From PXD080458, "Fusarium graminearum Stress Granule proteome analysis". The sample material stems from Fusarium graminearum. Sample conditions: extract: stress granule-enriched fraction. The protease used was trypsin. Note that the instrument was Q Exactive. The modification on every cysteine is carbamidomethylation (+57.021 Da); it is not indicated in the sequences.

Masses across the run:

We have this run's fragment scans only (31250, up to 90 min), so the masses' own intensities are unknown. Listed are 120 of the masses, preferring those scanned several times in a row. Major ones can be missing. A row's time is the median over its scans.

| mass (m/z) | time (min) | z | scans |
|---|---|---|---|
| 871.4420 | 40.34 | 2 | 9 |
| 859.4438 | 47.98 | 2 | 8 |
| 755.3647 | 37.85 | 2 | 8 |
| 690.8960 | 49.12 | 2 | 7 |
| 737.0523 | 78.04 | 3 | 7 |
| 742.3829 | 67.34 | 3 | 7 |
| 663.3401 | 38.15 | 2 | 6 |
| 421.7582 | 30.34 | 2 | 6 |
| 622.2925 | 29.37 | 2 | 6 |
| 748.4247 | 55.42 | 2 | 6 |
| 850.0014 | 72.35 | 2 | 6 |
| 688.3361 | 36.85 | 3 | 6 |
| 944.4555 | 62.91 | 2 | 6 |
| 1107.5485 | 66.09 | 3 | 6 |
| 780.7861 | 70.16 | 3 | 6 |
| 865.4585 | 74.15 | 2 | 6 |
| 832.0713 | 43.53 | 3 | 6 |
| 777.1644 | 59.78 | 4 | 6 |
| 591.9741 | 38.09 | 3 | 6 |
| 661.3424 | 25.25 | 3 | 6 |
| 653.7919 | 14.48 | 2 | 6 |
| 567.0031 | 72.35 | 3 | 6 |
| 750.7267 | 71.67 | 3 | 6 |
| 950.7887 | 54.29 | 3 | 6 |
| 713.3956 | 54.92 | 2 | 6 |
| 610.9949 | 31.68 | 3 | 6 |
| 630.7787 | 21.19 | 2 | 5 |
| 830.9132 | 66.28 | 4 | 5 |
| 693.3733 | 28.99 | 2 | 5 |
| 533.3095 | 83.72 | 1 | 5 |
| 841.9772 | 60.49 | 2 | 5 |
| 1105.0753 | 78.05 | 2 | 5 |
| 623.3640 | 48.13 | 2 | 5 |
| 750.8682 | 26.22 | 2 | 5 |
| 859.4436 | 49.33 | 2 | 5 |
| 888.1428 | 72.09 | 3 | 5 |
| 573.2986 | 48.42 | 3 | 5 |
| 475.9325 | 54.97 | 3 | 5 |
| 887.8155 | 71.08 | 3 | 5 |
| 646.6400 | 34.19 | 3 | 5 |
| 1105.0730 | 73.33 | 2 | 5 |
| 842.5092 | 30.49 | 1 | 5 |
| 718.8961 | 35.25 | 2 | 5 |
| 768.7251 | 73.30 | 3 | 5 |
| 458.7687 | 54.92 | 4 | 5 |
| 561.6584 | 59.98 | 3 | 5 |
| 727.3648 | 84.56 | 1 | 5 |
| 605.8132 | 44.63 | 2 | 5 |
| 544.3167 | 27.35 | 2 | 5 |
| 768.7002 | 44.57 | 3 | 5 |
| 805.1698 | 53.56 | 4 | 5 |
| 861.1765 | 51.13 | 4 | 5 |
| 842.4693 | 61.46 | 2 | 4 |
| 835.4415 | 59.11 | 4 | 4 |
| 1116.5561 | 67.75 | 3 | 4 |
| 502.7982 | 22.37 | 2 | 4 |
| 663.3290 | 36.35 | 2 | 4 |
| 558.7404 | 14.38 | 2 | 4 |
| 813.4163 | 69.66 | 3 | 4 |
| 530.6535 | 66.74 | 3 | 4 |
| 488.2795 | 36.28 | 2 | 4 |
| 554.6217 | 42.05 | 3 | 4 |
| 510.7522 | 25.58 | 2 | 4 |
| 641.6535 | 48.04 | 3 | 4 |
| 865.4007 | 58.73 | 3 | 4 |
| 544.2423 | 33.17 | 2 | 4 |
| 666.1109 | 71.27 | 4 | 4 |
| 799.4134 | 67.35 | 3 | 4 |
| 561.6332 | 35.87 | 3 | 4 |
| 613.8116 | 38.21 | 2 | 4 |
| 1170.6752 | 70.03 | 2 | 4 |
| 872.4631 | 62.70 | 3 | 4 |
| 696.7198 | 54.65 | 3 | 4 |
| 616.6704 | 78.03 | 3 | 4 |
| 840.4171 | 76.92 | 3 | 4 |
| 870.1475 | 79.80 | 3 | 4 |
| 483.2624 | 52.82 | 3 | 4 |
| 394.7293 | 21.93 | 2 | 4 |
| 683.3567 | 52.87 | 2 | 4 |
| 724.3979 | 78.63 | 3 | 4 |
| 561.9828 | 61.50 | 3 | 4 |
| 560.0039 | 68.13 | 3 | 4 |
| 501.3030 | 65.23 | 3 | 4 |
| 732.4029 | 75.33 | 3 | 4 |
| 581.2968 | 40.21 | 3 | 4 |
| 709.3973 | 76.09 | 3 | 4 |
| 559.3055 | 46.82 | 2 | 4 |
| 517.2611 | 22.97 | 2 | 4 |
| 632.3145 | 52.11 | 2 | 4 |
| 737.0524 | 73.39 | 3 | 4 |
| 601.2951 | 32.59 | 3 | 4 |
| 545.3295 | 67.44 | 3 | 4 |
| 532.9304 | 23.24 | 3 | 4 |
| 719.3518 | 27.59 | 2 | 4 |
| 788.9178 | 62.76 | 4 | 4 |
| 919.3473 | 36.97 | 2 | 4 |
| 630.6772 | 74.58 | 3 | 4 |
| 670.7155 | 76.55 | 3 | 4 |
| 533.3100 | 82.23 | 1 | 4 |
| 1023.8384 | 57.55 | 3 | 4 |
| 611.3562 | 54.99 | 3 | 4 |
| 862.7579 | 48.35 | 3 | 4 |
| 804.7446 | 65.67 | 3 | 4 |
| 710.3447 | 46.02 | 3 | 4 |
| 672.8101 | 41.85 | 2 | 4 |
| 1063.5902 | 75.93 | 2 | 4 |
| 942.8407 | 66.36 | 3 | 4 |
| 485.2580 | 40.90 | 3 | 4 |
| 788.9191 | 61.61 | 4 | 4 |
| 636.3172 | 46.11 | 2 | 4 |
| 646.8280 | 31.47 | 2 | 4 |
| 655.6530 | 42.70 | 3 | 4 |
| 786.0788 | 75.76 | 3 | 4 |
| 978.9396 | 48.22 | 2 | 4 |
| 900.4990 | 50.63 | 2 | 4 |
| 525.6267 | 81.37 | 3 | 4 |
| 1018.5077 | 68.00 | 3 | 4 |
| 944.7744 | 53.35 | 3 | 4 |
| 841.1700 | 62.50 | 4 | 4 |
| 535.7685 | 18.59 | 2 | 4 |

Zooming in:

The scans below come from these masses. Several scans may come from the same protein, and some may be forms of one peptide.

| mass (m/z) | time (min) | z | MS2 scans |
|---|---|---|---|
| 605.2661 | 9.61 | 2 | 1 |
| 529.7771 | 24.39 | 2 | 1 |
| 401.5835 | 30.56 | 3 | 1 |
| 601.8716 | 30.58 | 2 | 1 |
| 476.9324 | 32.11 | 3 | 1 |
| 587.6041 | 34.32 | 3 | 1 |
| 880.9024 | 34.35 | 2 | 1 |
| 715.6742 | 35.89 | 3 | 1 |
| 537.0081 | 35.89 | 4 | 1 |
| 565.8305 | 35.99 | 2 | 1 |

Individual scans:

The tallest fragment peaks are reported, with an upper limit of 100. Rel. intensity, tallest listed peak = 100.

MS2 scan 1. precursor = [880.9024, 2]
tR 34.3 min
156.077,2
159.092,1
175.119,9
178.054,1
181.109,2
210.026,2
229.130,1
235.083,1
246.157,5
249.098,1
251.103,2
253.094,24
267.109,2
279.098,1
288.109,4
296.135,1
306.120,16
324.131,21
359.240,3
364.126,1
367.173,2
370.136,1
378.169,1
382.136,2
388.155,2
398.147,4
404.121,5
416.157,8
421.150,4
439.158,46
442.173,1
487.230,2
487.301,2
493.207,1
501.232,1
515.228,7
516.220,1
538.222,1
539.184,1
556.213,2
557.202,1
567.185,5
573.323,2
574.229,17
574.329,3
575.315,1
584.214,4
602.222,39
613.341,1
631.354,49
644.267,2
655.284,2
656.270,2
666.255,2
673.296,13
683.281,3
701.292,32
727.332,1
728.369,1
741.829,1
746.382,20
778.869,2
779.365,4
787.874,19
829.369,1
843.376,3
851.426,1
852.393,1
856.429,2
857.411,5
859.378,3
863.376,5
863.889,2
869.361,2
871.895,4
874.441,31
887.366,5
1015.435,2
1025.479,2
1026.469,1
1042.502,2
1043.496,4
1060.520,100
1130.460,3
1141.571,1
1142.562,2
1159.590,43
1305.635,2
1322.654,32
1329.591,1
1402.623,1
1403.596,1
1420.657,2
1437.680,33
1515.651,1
Matched peaks: y1 +R 175.119 | y2 +A 246.157 | y3 +I 359.240 | y4 +Q 487.301 | y5 +S 574.329 | y6 +G 631.354 | y7 +D 746.382 | y8 +Q 874.441 | y9 +W 1060.520 | y10 +V 1159.590 | y11 +Y 1322.654 | y12 +D 1437.680 | y13²⁺ +H 787.874 | y14²⁺ +E 852.393 | b3 +GEH 324.131 | b4 +D 439.158 | b5 +Y 602.222 | b6 +V 701.292 | b7 +W 887.366 | b8 +Q 1015.435 | b9 +D 1130.460 | b13 1515.651 | y2-NH3 229.130 | y6-H2O 613.341 | y7-H2O 728.369 | y8-H2O 856.429 | y8-NH3 857.411 | y9-H2O 1042.502 | y9-NH3 1043.496 | y10-H2O 1141.571 | y10-NH3 1142.562 | y11-NH3 1305.635 | y12-NH3 1420.657 | y13-H2O²⁺ 778.869 | y13-NH3²⁺ 779.365 | b3-H2O 306.120 | b4-H2O 421.150 | b5-H2O 584.214 | b6-H2O 683.281 | b7-H2O 869.361 | a3 296.135 | a5 574.229 | a6 673.296 | a7 859.378 | precursor-H2O²⁺ 871.895 | int. EH-H2O 249.098 | int. DY-CO 251.103 | int. HD 253.094 | int. EH 267.109 | int. DY 279.098 | int. EHD-H2O 364.126 | int. DYV 378.169 | int. EHD 382.136 | int. HDY 416.157 | int. HDYV 515.228 | immonium W 159.092
Candidate: GEHDYVWQDGSQIAR
Confidence: high, 99%
Protein: Kynurenine formamidase (FUG_LOCUS122243, A0A2H3HJ53, Gibberella zeae)

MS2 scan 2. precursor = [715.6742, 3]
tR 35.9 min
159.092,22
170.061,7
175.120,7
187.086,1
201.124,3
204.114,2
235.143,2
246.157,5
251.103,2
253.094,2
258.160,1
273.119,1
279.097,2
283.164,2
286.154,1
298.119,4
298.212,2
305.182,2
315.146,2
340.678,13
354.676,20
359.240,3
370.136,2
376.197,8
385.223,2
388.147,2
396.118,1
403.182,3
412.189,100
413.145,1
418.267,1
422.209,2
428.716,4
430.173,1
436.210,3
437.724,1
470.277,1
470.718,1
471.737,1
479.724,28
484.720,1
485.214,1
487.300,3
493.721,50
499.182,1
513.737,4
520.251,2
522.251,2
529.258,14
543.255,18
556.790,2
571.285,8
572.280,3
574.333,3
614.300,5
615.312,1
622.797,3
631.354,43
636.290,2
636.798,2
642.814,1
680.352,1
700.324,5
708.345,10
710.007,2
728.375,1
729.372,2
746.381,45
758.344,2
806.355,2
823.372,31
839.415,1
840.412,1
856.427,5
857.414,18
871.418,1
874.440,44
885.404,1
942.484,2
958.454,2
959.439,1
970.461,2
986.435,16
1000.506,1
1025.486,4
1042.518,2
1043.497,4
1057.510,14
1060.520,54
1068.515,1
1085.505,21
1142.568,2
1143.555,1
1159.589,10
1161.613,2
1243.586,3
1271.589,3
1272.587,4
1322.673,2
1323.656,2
Relative to scan 1, this peptide measures about 384.21 Da heavier. Shared peaks include that scan's y3, y4, y5, y6, y7, y8, y9 and y10. Shifted by that mass: that scan's b3 to 708.345 (b6 here), b4 to 823.372 (b7 here), b5 to 986.435 (b8 here), b6 to 1085.505 (b9 here), b7 to 1271.589 (b10 here).
Matched peaks: y1 +R 175.120 | y2 +A 246.157 | y3 +I 359.240 | y4 +Q 487.300 | y5 +S 574.333 | y6 +G 631.354 | y7 +D 746.381 | y8 +Q 874.440 | y8²⁺ 437.724 | y9 +W 1060.520 | y10 +V 1159.589 | b3 +DLR 385.223 | b5 +GE 571.285 | b6 +H 708.345 | b6²⁺ 354.676 | b7 +D 823.372 | b7²⁺ 412.189 | b8 +Y 986.435 | b8²⁺ 493.721 | b9 +V 1085.505 | b9²⁺ 543.255 | b10 +W 1271.589 | b10²⁺ 636.290 | b11²⁺ +Q 700.324 | y4-NH3 470.277 | y7-H2O 728.375 | y8-H2O 856.427 | y8-NH3 857.414 | y8-H2O²⁺ 428.716 | y9-H2O 1042.518 | y9-NH3 1043.497 | y9-NH3²⁺ 522.251 | y10-NH3 1142.568 | b7-H2O²⁺ 403.182 | b8-H2O²⁺ 484.720 | a2 201.124 | a6 680.352 | a9 1057.510 | a10 1243.586 | precursor-NH3³⁺ 710.007 | int. DY-CO 251.103 | int. HD 253.094 | int. VW-CO 258.160 | int. GSQ 273.119 | int. DY 279.097 | int. VW 286.154 | int. WQ 315.146 | int. QDGS 388.147 | int. WQD 430.173 | immonium W 159.092 | b10+i 1272.587
Candidate: DLRGEHDYVWQDGSQIAR
Confidence: high, 99%
Protein: Kynurenine formamidase (FUG_LOCUS122243, A0A2H3HJ53, Gibberella zeae)

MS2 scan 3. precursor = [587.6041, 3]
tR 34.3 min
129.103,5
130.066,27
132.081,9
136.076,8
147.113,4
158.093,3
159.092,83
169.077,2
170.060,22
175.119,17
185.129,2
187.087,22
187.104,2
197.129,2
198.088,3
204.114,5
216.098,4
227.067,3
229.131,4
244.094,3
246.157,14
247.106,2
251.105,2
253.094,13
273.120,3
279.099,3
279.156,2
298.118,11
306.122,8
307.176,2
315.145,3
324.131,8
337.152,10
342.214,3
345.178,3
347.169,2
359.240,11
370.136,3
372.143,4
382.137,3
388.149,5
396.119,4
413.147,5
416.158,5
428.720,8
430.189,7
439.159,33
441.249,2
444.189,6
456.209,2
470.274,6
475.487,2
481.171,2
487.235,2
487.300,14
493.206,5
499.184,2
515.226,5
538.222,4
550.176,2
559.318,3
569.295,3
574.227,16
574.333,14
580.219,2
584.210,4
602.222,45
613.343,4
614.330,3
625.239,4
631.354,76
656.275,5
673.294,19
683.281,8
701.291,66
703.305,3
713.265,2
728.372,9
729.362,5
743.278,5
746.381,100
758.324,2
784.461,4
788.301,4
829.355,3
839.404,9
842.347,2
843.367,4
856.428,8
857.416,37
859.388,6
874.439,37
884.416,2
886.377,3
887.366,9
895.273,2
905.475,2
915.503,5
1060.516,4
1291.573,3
The same neutral mass as scan 1, in a different charge state and at about the same time. The peaks in common include scan 1's y2, y3, y4, y5, y6, y7, y8 and y9.
Matched peaks: y1 +R 175.119 | y2 +A 246.157 | y3 +I 359.240 | y4 +Q 487.300 | y5 +S 574.333 | y6 +G 631.354 | y7 +D 746.381 | y8 +Q 874.439 | y9 +W 1060.516 | b3 +GEH 324.131 | b4 +D 439.159 | b5 +Y 602.222 | b6 +V 701.291 | b7 +W 887.366 | b7²⁺ 444.189 | b13²⁺ 758.324 | y1-NH3 158.093 | y2-NH3 229.131 | y3-NH3 342.214 | y4-NH3 470.274 | y5-NH3²⁺ 279.156 | y6-H2O 613.343 | y6-NH3 614.330 | y6-H2O²⁺ 307.176 | y7-H2O 728.372 | y8-H2O 856.428 | y8-NH3 857.416 | y8-H2O²⁺ 428.720 | b3-H2O 306.122 | b5-H2O 584.210 | b6-H2O 683.281 | a5 574.227 | a6 673.294 | int. IA 185.129 | int. SQ-H2O 198.088 | int. SQ 216.098 | int. QD 244.094 | int. DY-CO 251.105 | int. HD 253.094 | int. GSQ 273.120 | int. DY 279.099 | int. WQ 315.145 | int. EHD 382.137 | int. QDGS 388.149 | int. HDY 416.158 | int. HDYV 515.226 | immonium Y 136.076 | immonium W 159.092
Candidate: GEHDYVWQDGSQIAR
Confidence: high, 99%
Protein: Kynurenine formamidase (FUG_LOCUS122243, A0A2H3HJ53, Gibberella zeae)

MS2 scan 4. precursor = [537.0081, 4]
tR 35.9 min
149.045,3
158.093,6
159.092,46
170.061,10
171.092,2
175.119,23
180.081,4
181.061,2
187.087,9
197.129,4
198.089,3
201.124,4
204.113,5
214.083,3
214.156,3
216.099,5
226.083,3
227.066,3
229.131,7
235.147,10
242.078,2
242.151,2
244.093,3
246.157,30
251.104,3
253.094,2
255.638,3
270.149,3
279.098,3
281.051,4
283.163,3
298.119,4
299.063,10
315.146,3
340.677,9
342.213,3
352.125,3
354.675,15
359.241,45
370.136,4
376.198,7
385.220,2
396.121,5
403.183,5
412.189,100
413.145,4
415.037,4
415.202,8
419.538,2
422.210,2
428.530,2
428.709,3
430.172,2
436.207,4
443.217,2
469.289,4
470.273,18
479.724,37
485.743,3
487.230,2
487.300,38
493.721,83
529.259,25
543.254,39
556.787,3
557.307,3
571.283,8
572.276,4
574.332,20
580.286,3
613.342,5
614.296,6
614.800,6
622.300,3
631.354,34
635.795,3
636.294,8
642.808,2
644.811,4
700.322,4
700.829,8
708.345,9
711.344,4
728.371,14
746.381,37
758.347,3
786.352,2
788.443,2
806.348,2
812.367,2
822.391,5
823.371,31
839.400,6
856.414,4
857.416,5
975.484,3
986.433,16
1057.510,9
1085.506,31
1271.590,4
The same neutral mass as scan 2, in a different charge state and at about the same time. Recurring here: scan 2's b11²⁺, y1, y2, y3, y4, y5, y6 and y7.
Matched peaks: y1 +R 175.119 | y2 +A 246.157 | y3 +I 359.241 | y4 +Q 487.300 | y5 +S 574.332 | y6 +G 631.354 | y7 +D 746.381 | b3 +DLR 385.220 | b5 +GE 571.283 | b6 +H 708.345 | b6²⁺ 354.675 | b7 +D 823.371 | b7²⁺ 412.189 | b8 +Y 986.433 | b8²⁺ 493.721 | b9 +V 1085.506 | b9²⁺ 543.254 | b10 +W 1271.590 | b10²⁺ 636.294 | b11²⁺ +Q 700.322 | b13²⁺ +DG 786.352 | y1-NH3 158.093 | y2-NH3 229.131 | y3-NH3 342.213 | y4-H2O 469.289 | y4-NH3 470.273 | y5-NH3 557.307 | y6-H2O 613.342 | y7-H2O 728.371 | y8-NH3 857.416 | b7-NH3 806.348 | b7-H2O²⁺ 403.183 | a2 201.124 | a9 1057.510 | int. SQ-H2O 198.089 | int. QI-CO 214.156 | int. SQ 216.099 | int. QI 242.151 | int. QD 244.093 | int. DY-CO 251.104 | int. HD 253.094 | int. DY 279.098 | int. WQ 315.146 | int. WQD 430.172 | immonium W 159.092
Candidate: DLRGEHDYVWQDGSQIAR
Confidence: high, 99%
Protein: Kynurenine formamidase (FUG_LOCUS122243, A0A2H3HJ53, Gibberella zeae)

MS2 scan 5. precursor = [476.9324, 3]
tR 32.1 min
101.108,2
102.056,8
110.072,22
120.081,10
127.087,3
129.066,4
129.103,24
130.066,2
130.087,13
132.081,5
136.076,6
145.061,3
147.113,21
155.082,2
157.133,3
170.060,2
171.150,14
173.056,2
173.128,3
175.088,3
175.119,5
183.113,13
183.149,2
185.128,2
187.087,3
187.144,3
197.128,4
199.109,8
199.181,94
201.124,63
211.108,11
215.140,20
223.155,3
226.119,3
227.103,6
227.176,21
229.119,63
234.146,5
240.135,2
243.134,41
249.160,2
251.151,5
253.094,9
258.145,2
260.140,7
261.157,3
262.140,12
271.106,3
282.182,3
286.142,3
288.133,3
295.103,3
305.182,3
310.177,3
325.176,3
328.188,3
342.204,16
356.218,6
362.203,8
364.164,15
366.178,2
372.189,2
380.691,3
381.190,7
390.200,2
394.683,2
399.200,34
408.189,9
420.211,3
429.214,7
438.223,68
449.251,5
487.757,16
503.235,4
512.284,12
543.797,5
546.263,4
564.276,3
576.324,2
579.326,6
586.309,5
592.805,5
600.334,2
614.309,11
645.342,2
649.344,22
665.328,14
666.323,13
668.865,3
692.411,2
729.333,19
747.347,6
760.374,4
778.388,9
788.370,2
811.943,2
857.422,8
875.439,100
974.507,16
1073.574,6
Matched peaks: y1 +K 147.113 | y2 +D 262.140 | y3 +H 399.200 | y4 +I 512.284 | y5 +H 649.344 | y5²⁺ 325.176 | y6 +E 778.388 | y7 +P 875.439 | y7²⁺ 438.223 | y8 +V 974.507 | y8²⁺ 487.757 | y9 +V 1073.574 | b2 +LL 227.176 | b3 +E 356.218 | y1-H2O 129.103 | y1-NH3 130.087 | y3-H2O 381.190 | y6-H2O 760.374 | y6-H2O²⁺ 380.691 | y7-H2O 857.422 | y7-H2O²⁺ 429.214 | y10-H2O²⁺ 592.805 | a2 199.181 | int. VP 197.128 | int. PE-CO 199.109 | int. EV-CO 201.124 | int. EV-H2O 211.108 | int. LE-CO 215.140 | int. HI-CO 223.155 | int. PE 227.103 | int. EV 229.119 | int. LE 243.134 | int. HI 251.151 | int. HD 253.094 | int. EVV-H2O 310.177 | int. EVV 328.188 | int. LEV 342.204 | int. PEH 364.164 | int. IHD 366.178 | int. HIHD 503.235 | int. PEHIH 614.309 | int. PEHIHD 729.333 | immonium K 101.108 | immonium E 102.056 | immonium H 110.072
Candidate: LLEVVPEHIHDK
Confidence: high, 99%
Protein: Fructose-1,6-bisphosphatase (FUG_LOCUS306124, A0A2H3GYP5, Gibberella zeae)

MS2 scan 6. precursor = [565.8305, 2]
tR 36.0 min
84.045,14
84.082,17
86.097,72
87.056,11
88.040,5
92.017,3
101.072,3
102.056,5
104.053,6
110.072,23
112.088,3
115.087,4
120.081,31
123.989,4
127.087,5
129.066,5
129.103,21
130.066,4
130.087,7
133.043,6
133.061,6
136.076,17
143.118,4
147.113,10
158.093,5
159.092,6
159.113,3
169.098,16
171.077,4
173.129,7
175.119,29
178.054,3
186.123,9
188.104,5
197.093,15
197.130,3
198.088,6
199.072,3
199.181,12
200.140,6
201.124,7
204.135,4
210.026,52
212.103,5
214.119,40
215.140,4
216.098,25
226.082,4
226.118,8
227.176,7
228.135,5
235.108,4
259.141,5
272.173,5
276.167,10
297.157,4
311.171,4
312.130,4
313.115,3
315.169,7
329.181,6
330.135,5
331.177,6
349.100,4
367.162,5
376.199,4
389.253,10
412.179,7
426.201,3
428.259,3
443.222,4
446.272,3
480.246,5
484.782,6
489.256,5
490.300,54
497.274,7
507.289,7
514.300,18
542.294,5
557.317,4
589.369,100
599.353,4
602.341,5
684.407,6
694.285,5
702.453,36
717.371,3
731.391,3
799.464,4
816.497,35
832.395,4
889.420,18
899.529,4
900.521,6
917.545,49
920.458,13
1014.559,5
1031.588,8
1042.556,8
Matched peaks: y1 +R 175.119 | y2 +T 276.167 | y3 +L 389.253 | y4 +T 490.300 | y5 +V 589.369 | y6 +I 702.453 | y7 +N 816.497 | y8 +T 917.545 | y9 +N 1031.588 | b2 +VN 214.119 | b3 +T 315.169 | b5 +NI 542.294 | y1-NH3 158.093 | y2-NH3 259.141 | y7-NH3 799.464 | y8-H2O 899.529 | y8-NH3 900.521 | y9-NH3 1014.559 | y9-H2O²⁺ 507.289 | b2-NH3 197.093 | b3-H2O 297.157 | a2 186.123 | a5 514.300 | precursor-NH3²⁺ 557.317 | int. VT-CO 173.129 | int. NT-CO 188.104 | int. TL-H2O 197.130 | int. NT-H2O 198.088 | int. NI-CO 200.140 | int. VT 201.124 | int. TL 215.140 | int. NT 216.098 | int. NI 228.135 | int. TNI-H2O 311.171 | int. TNI 329.181 | immonium L/I 86.097 | immonium N 87.056 | immonium R-NH3 112.088
Candidate: VNTNIVTLTR
Confidence: high, 99%
Protein: Fructose-1,6-bisphosphatase (FUG_LOCUS306124, A0A2H3GYP5, Gibberella zeae)
Apparently also in the isolation window: GSVGDDLWQR, 2+, precursor 566.77. Ions: y3 489.256 | y4 602.341 | y5 717.371 | y6 832.395 | y7 889.420

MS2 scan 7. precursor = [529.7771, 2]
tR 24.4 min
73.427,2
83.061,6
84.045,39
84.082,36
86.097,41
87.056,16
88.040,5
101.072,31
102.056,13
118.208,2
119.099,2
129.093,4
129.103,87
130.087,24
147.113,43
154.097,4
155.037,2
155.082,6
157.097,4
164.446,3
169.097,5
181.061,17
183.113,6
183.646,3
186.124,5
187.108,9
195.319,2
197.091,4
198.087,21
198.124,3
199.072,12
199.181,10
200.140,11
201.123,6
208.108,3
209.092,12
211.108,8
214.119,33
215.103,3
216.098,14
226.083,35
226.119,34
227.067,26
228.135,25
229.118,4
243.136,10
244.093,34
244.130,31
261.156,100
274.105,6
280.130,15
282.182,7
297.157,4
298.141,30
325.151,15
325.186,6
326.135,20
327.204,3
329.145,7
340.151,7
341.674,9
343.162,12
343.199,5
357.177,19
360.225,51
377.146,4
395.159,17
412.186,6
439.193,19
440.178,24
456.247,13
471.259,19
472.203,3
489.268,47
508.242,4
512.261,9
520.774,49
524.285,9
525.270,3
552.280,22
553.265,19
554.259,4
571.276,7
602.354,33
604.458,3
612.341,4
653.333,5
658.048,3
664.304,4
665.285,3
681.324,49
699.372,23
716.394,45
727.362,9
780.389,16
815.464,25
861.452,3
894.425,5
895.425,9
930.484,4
Matched peaks: y1 +K 147.113 | y2 +N 261.156 | y3 +V 360.225 | y4 +E 489.268 | y5 +L 602.354 | y6 +N 716.394 | y7 +V 815.464 | y8 +D 930.484 | b2 +QD 244.093 | b3 +V 343.162 | y1-H2O 129.103 | y1-NH3 130.087 | y2-NH3 244.130 | y3-NH3 343.199 | y4-H2O 471.259 | y6-NH3 699.372 | b2-H2O 226.083 | b2-NH3 227.067 | b3-H2O 325.151 | b3-NH3 326.135 | b4-H2O 439.193 | b4-NH3 440.178 | b5-H2O 552.280 | b5-NH3 553.265 | b6-H2O 681.324 | b7-H2O 780.389 | b8-NH3 895.425 | a1 101.072 | a2 216.098 | precursor-H2O²⁺ 520.774 | int. VN-CO 186.124 | int. DV-CO 187.108 | int. NL-CO 200.140 | int. EV-CO 201.123 | int. EV-H2O 211.108 | int. VN 214.119 | int. DV 215.103 | int. NL 228.135 | int. EV 229.118 | int. LE 243.136 | int. VNL 327.204 | int. DVN 329.145 | int. NLE 357.177 | int. VNLE 456.247 | immonium E-H2O 84.045 | immonium K-NH3 84.082 | immonium L/I 86.097 | immonium N 87.056 | immonium D 88.040 | immonium E 102.056
Candidate: QDVNLEVNK
Confidence: high, 99%
Protein: Kynurenine formamidase (FUG_LOCUS122243, A0A2H3HJ53, Gibberella zeae)

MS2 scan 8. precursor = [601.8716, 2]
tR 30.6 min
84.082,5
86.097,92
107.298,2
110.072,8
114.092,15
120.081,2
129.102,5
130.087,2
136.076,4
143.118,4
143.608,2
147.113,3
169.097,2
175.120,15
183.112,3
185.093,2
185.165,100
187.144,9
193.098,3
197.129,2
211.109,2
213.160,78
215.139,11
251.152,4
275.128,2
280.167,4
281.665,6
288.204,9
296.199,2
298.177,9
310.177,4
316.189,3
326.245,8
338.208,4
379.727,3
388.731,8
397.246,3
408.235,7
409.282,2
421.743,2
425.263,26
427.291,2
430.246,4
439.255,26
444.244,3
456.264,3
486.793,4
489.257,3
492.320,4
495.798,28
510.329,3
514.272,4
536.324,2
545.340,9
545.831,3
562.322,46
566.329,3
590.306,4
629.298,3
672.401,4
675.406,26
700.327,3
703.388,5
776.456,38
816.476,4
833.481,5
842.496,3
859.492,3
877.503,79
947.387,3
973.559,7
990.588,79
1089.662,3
Matched peaks: y1 +R 175.120 | y2 +L 288.204 | y3 +H 425.263 | y4 +H 562.322 | y5 +L 675.406 | y5²⁺ 338.208 | y6 +T 776.456 | y6²⁺ 388.731 | y7 +T 877.503 | y7²⁺ 439.255 | y8 +I 990.588 | y8²⁺ 495.798 | y9 +V 1089.662 | b2 +LV 213.160 | b3 +I 326.245 | b4 +T 427.291 | y3-NH3 408.235 | y6-H2O²⁺ 379.727 | y7-H2O 859.492 | y7-H2O²⁺ 430.246 | y8-NH3 973.559 | y8-H2O²⁺ 486.793 | y9-H2O²⁺ 536.324 | b4-H2O 409.282 | b5-H2O 510.329 | a2 185.165 | int. IT-CO 187.144 | int. IT-H2O 197.129 | int. IT 215.139 | int. LH 251.152 | int. HH 275.128 | int. ITT-H2O 298.177 | int. ITT 316.189 | int. TLHH 489.257 | immonium L/I 86.097 | immonium H 110.072
Candidate: LVITTLHHLR
Confidence: high, 99%
Protein: Kynurenine formamidase (FUG_LOCUS122243, A0A2H3HJ53, Gibberella zeae)

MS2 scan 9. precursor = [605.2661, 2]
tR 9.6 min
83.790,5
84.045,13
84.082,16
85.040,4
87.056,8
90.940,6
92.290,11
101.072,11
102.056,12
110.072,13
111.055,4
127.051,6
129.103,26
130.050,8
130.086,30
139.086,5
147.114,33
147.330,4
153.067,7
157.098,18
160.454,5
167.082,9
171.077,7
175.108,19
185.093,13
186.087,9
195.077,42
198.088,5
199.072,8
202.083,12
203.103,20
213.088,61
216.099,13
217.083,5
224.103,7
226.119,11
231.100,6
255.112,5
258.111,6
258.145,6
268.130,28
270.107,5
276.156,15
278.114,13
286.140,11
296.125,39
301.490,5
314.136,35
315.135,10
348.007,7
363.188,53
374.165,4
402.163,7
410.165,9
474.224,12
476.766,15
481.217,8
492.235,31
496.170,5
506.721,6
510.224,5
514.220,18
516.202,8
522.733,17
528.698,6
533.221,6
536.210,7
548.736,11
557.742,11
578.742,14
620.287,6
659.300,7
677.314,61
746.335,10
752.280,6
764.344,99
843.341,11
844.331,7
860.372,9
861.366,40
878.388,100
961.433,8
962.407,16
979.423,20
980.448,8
Matched peaks: y1 +K 147.114 | y2 +E 276.156 | y3 +S 363.188 | y4 +E 492.235 | y5 +Q 620.287 | y6 +G 677.314 | y7 +S 764.344 | y8 +N 878.388 | y9 +T 979.423 | b1 +[Acetyl]-S 130.050 | b2 +T 231.100 | b5 +TNS 533.221 | y1-H2O 129.103 | y1-NH3 130.086 | y2-H2O 258.145 | y4-H2O 474.224 | y6-H2O 659.300 | y7-H2O 746.335 | y7-NH3²⁺ 374.165 | y8-H2O 860.372 | y8-NH3 861.366 | y9-H2O 961.433 | y9-NH3 962.407 | y9-H2O²⁺ 481.217 | b2-H2O 213.088 | b3-H2O 314.136 | b5-NH3 516.202 | a1 102.056 | a2 203.103 | int. GQ 186.087 | int. TN-H2O 198.088 | int. ES-H2O 199.072 | int. NS 202.083 | int. TN 216.099 | int. ES 217.083 | int. QE 258.111 | int. SGQE 402.163 | immonium E-H2O 84.045 | immonium K-NH3 84.082 | immonium N 87.056 | immonium Q 101.072
Candidate: [Acetyl]-STTNSGQESEK
Confidence: high, 99%
Protein: Fructose-1,6-bisphosphatase (FUG_LOCUS306124, A0A2H3GYP5, Gibberella zeae)

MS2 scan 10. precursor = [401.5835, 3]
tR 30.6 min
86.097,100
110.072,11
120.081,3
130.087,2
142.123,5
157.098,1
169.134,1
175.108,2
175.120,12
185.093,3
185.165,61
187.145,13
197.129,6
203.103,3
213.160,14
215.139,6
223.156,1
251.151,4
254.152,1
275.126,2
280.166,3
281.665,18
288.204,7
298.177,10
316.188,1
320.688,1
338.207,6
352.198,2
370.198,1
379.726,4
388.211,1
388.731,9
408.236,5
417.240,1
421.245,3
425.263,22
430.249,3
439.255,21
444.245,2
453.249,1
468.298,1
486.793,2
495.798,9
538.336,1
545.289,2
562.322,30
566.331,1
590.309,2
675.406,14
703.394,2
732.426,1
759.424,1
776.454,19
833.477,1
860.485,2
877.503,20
Same neutral mass as scan 8, in a different charge state and at about the same time. Recurring here: that scan's y4, y5, y5²⁺, y6, y6²⁺, y7, y7²⁺ and y8²⁺.
Matched peaks: y1 +R 175.120 | y2 +L 288.204 | y3 +H 425.263 | y4 +H 562.322 | y4²⁺ 281.665 | y5 +L 675.406 | y5²⁺ 338.207 | y6 +T 776.454 | y6²⁺ 388.731 | y7 +T 877.503 | y7²⁺ 439.255 | y8²⁺ +I 495.798 | b2 +LV 213.160 | y3-NH3 408.236 | y6-NH3 759.424 | y6-H2O²⁺ 379.726 | y7-H2O²⁺ 430.249 | y8-H2O²⁺ 486.793 | a2 185.165 | int. TT-CO 175.108 | int. TT-H2O 185.093 | int. IT-CO 187.145 | int. IT-H2O 197.129 | int. TT 203.103 | int. IT 215.139 | int. LH-CO 223.156 | int. LH 251.151 | int. HH 275.126 | int. ITT-H2O 298.177 | int. ITT 316.188 | int. TLH 352.198 | int. LHH 388.211 | int. TTLH 453.249 | immonium L/I 86.097 | immonium H 110.072
Candidate: LVITTLHHLR
Confidence: high, 99%
Protein: Kynurenine formamidase (FUG_LOCUS122243, A0A2H3HJ53, Gibberella zeae)

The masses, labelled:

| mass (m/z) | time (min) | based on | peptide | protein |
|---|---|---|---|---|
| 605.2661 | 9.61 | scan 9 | [Acetyl]-STTNSGQESEK | Fructose-1,6-bisphosphatase (A0A2H3GYP5) |
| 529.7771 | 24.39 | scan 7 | QDVNLEVNK | Kynurenine formamidase (A0A2H3HJ53) |
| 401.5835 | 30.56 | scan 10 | LVITTLHHLR | Kynurenine formamidase (A0A2H3HJ53) |
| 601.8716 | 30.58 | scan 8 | LVITTLHHLR | Kynurenine formamidase (A0A2H3HJ53) |
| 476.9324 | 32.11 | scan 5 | LLEVVPEHIHDK | Fructose-1,6-bisphosphatase (A0A2H3GYP5) |
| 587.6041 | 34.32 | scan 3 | GEHDYVWQDGSQIAR | Kynurenine formamidase (A0A2H3HJ53) |
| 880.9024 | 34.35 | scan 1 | GEHDYVWQDGSQIAR | Kynurenine formamidase (A0A2H3HJ53) |
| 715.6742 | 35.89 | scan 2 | DLRGEHDYVWQDGSQIAR | Kynurenine formamidase (A0A2H3HJ53) |
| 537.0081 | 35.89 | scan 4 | DLRGEHDYVWQDGSQIAR | Kynurenine formamidase (A0A2H3HJ53) |
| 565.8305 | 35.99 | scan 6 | VNTNIVTLTR | Fructose-1,6-bisphosphatase (A0A2H3GYP5) |

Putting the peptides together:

- Scans 1, 2, 3, 4, 7, 8 and 10: 4 peptides of Kynurenine formamidase (FUG_LOCUS122243, A0A2H3HJ53, Gibberella zeae). These scans cover residues 246-282 of its 284 residues.
- Scans 5, 6 and 9: 3 peptides of Fructose-1,6-bisphosphatase (FUG_LOCUS306124, A0A2H3GYP5, Gibberella zeae). These scans cover residues 2-22 and 312-323 of its 342 residues.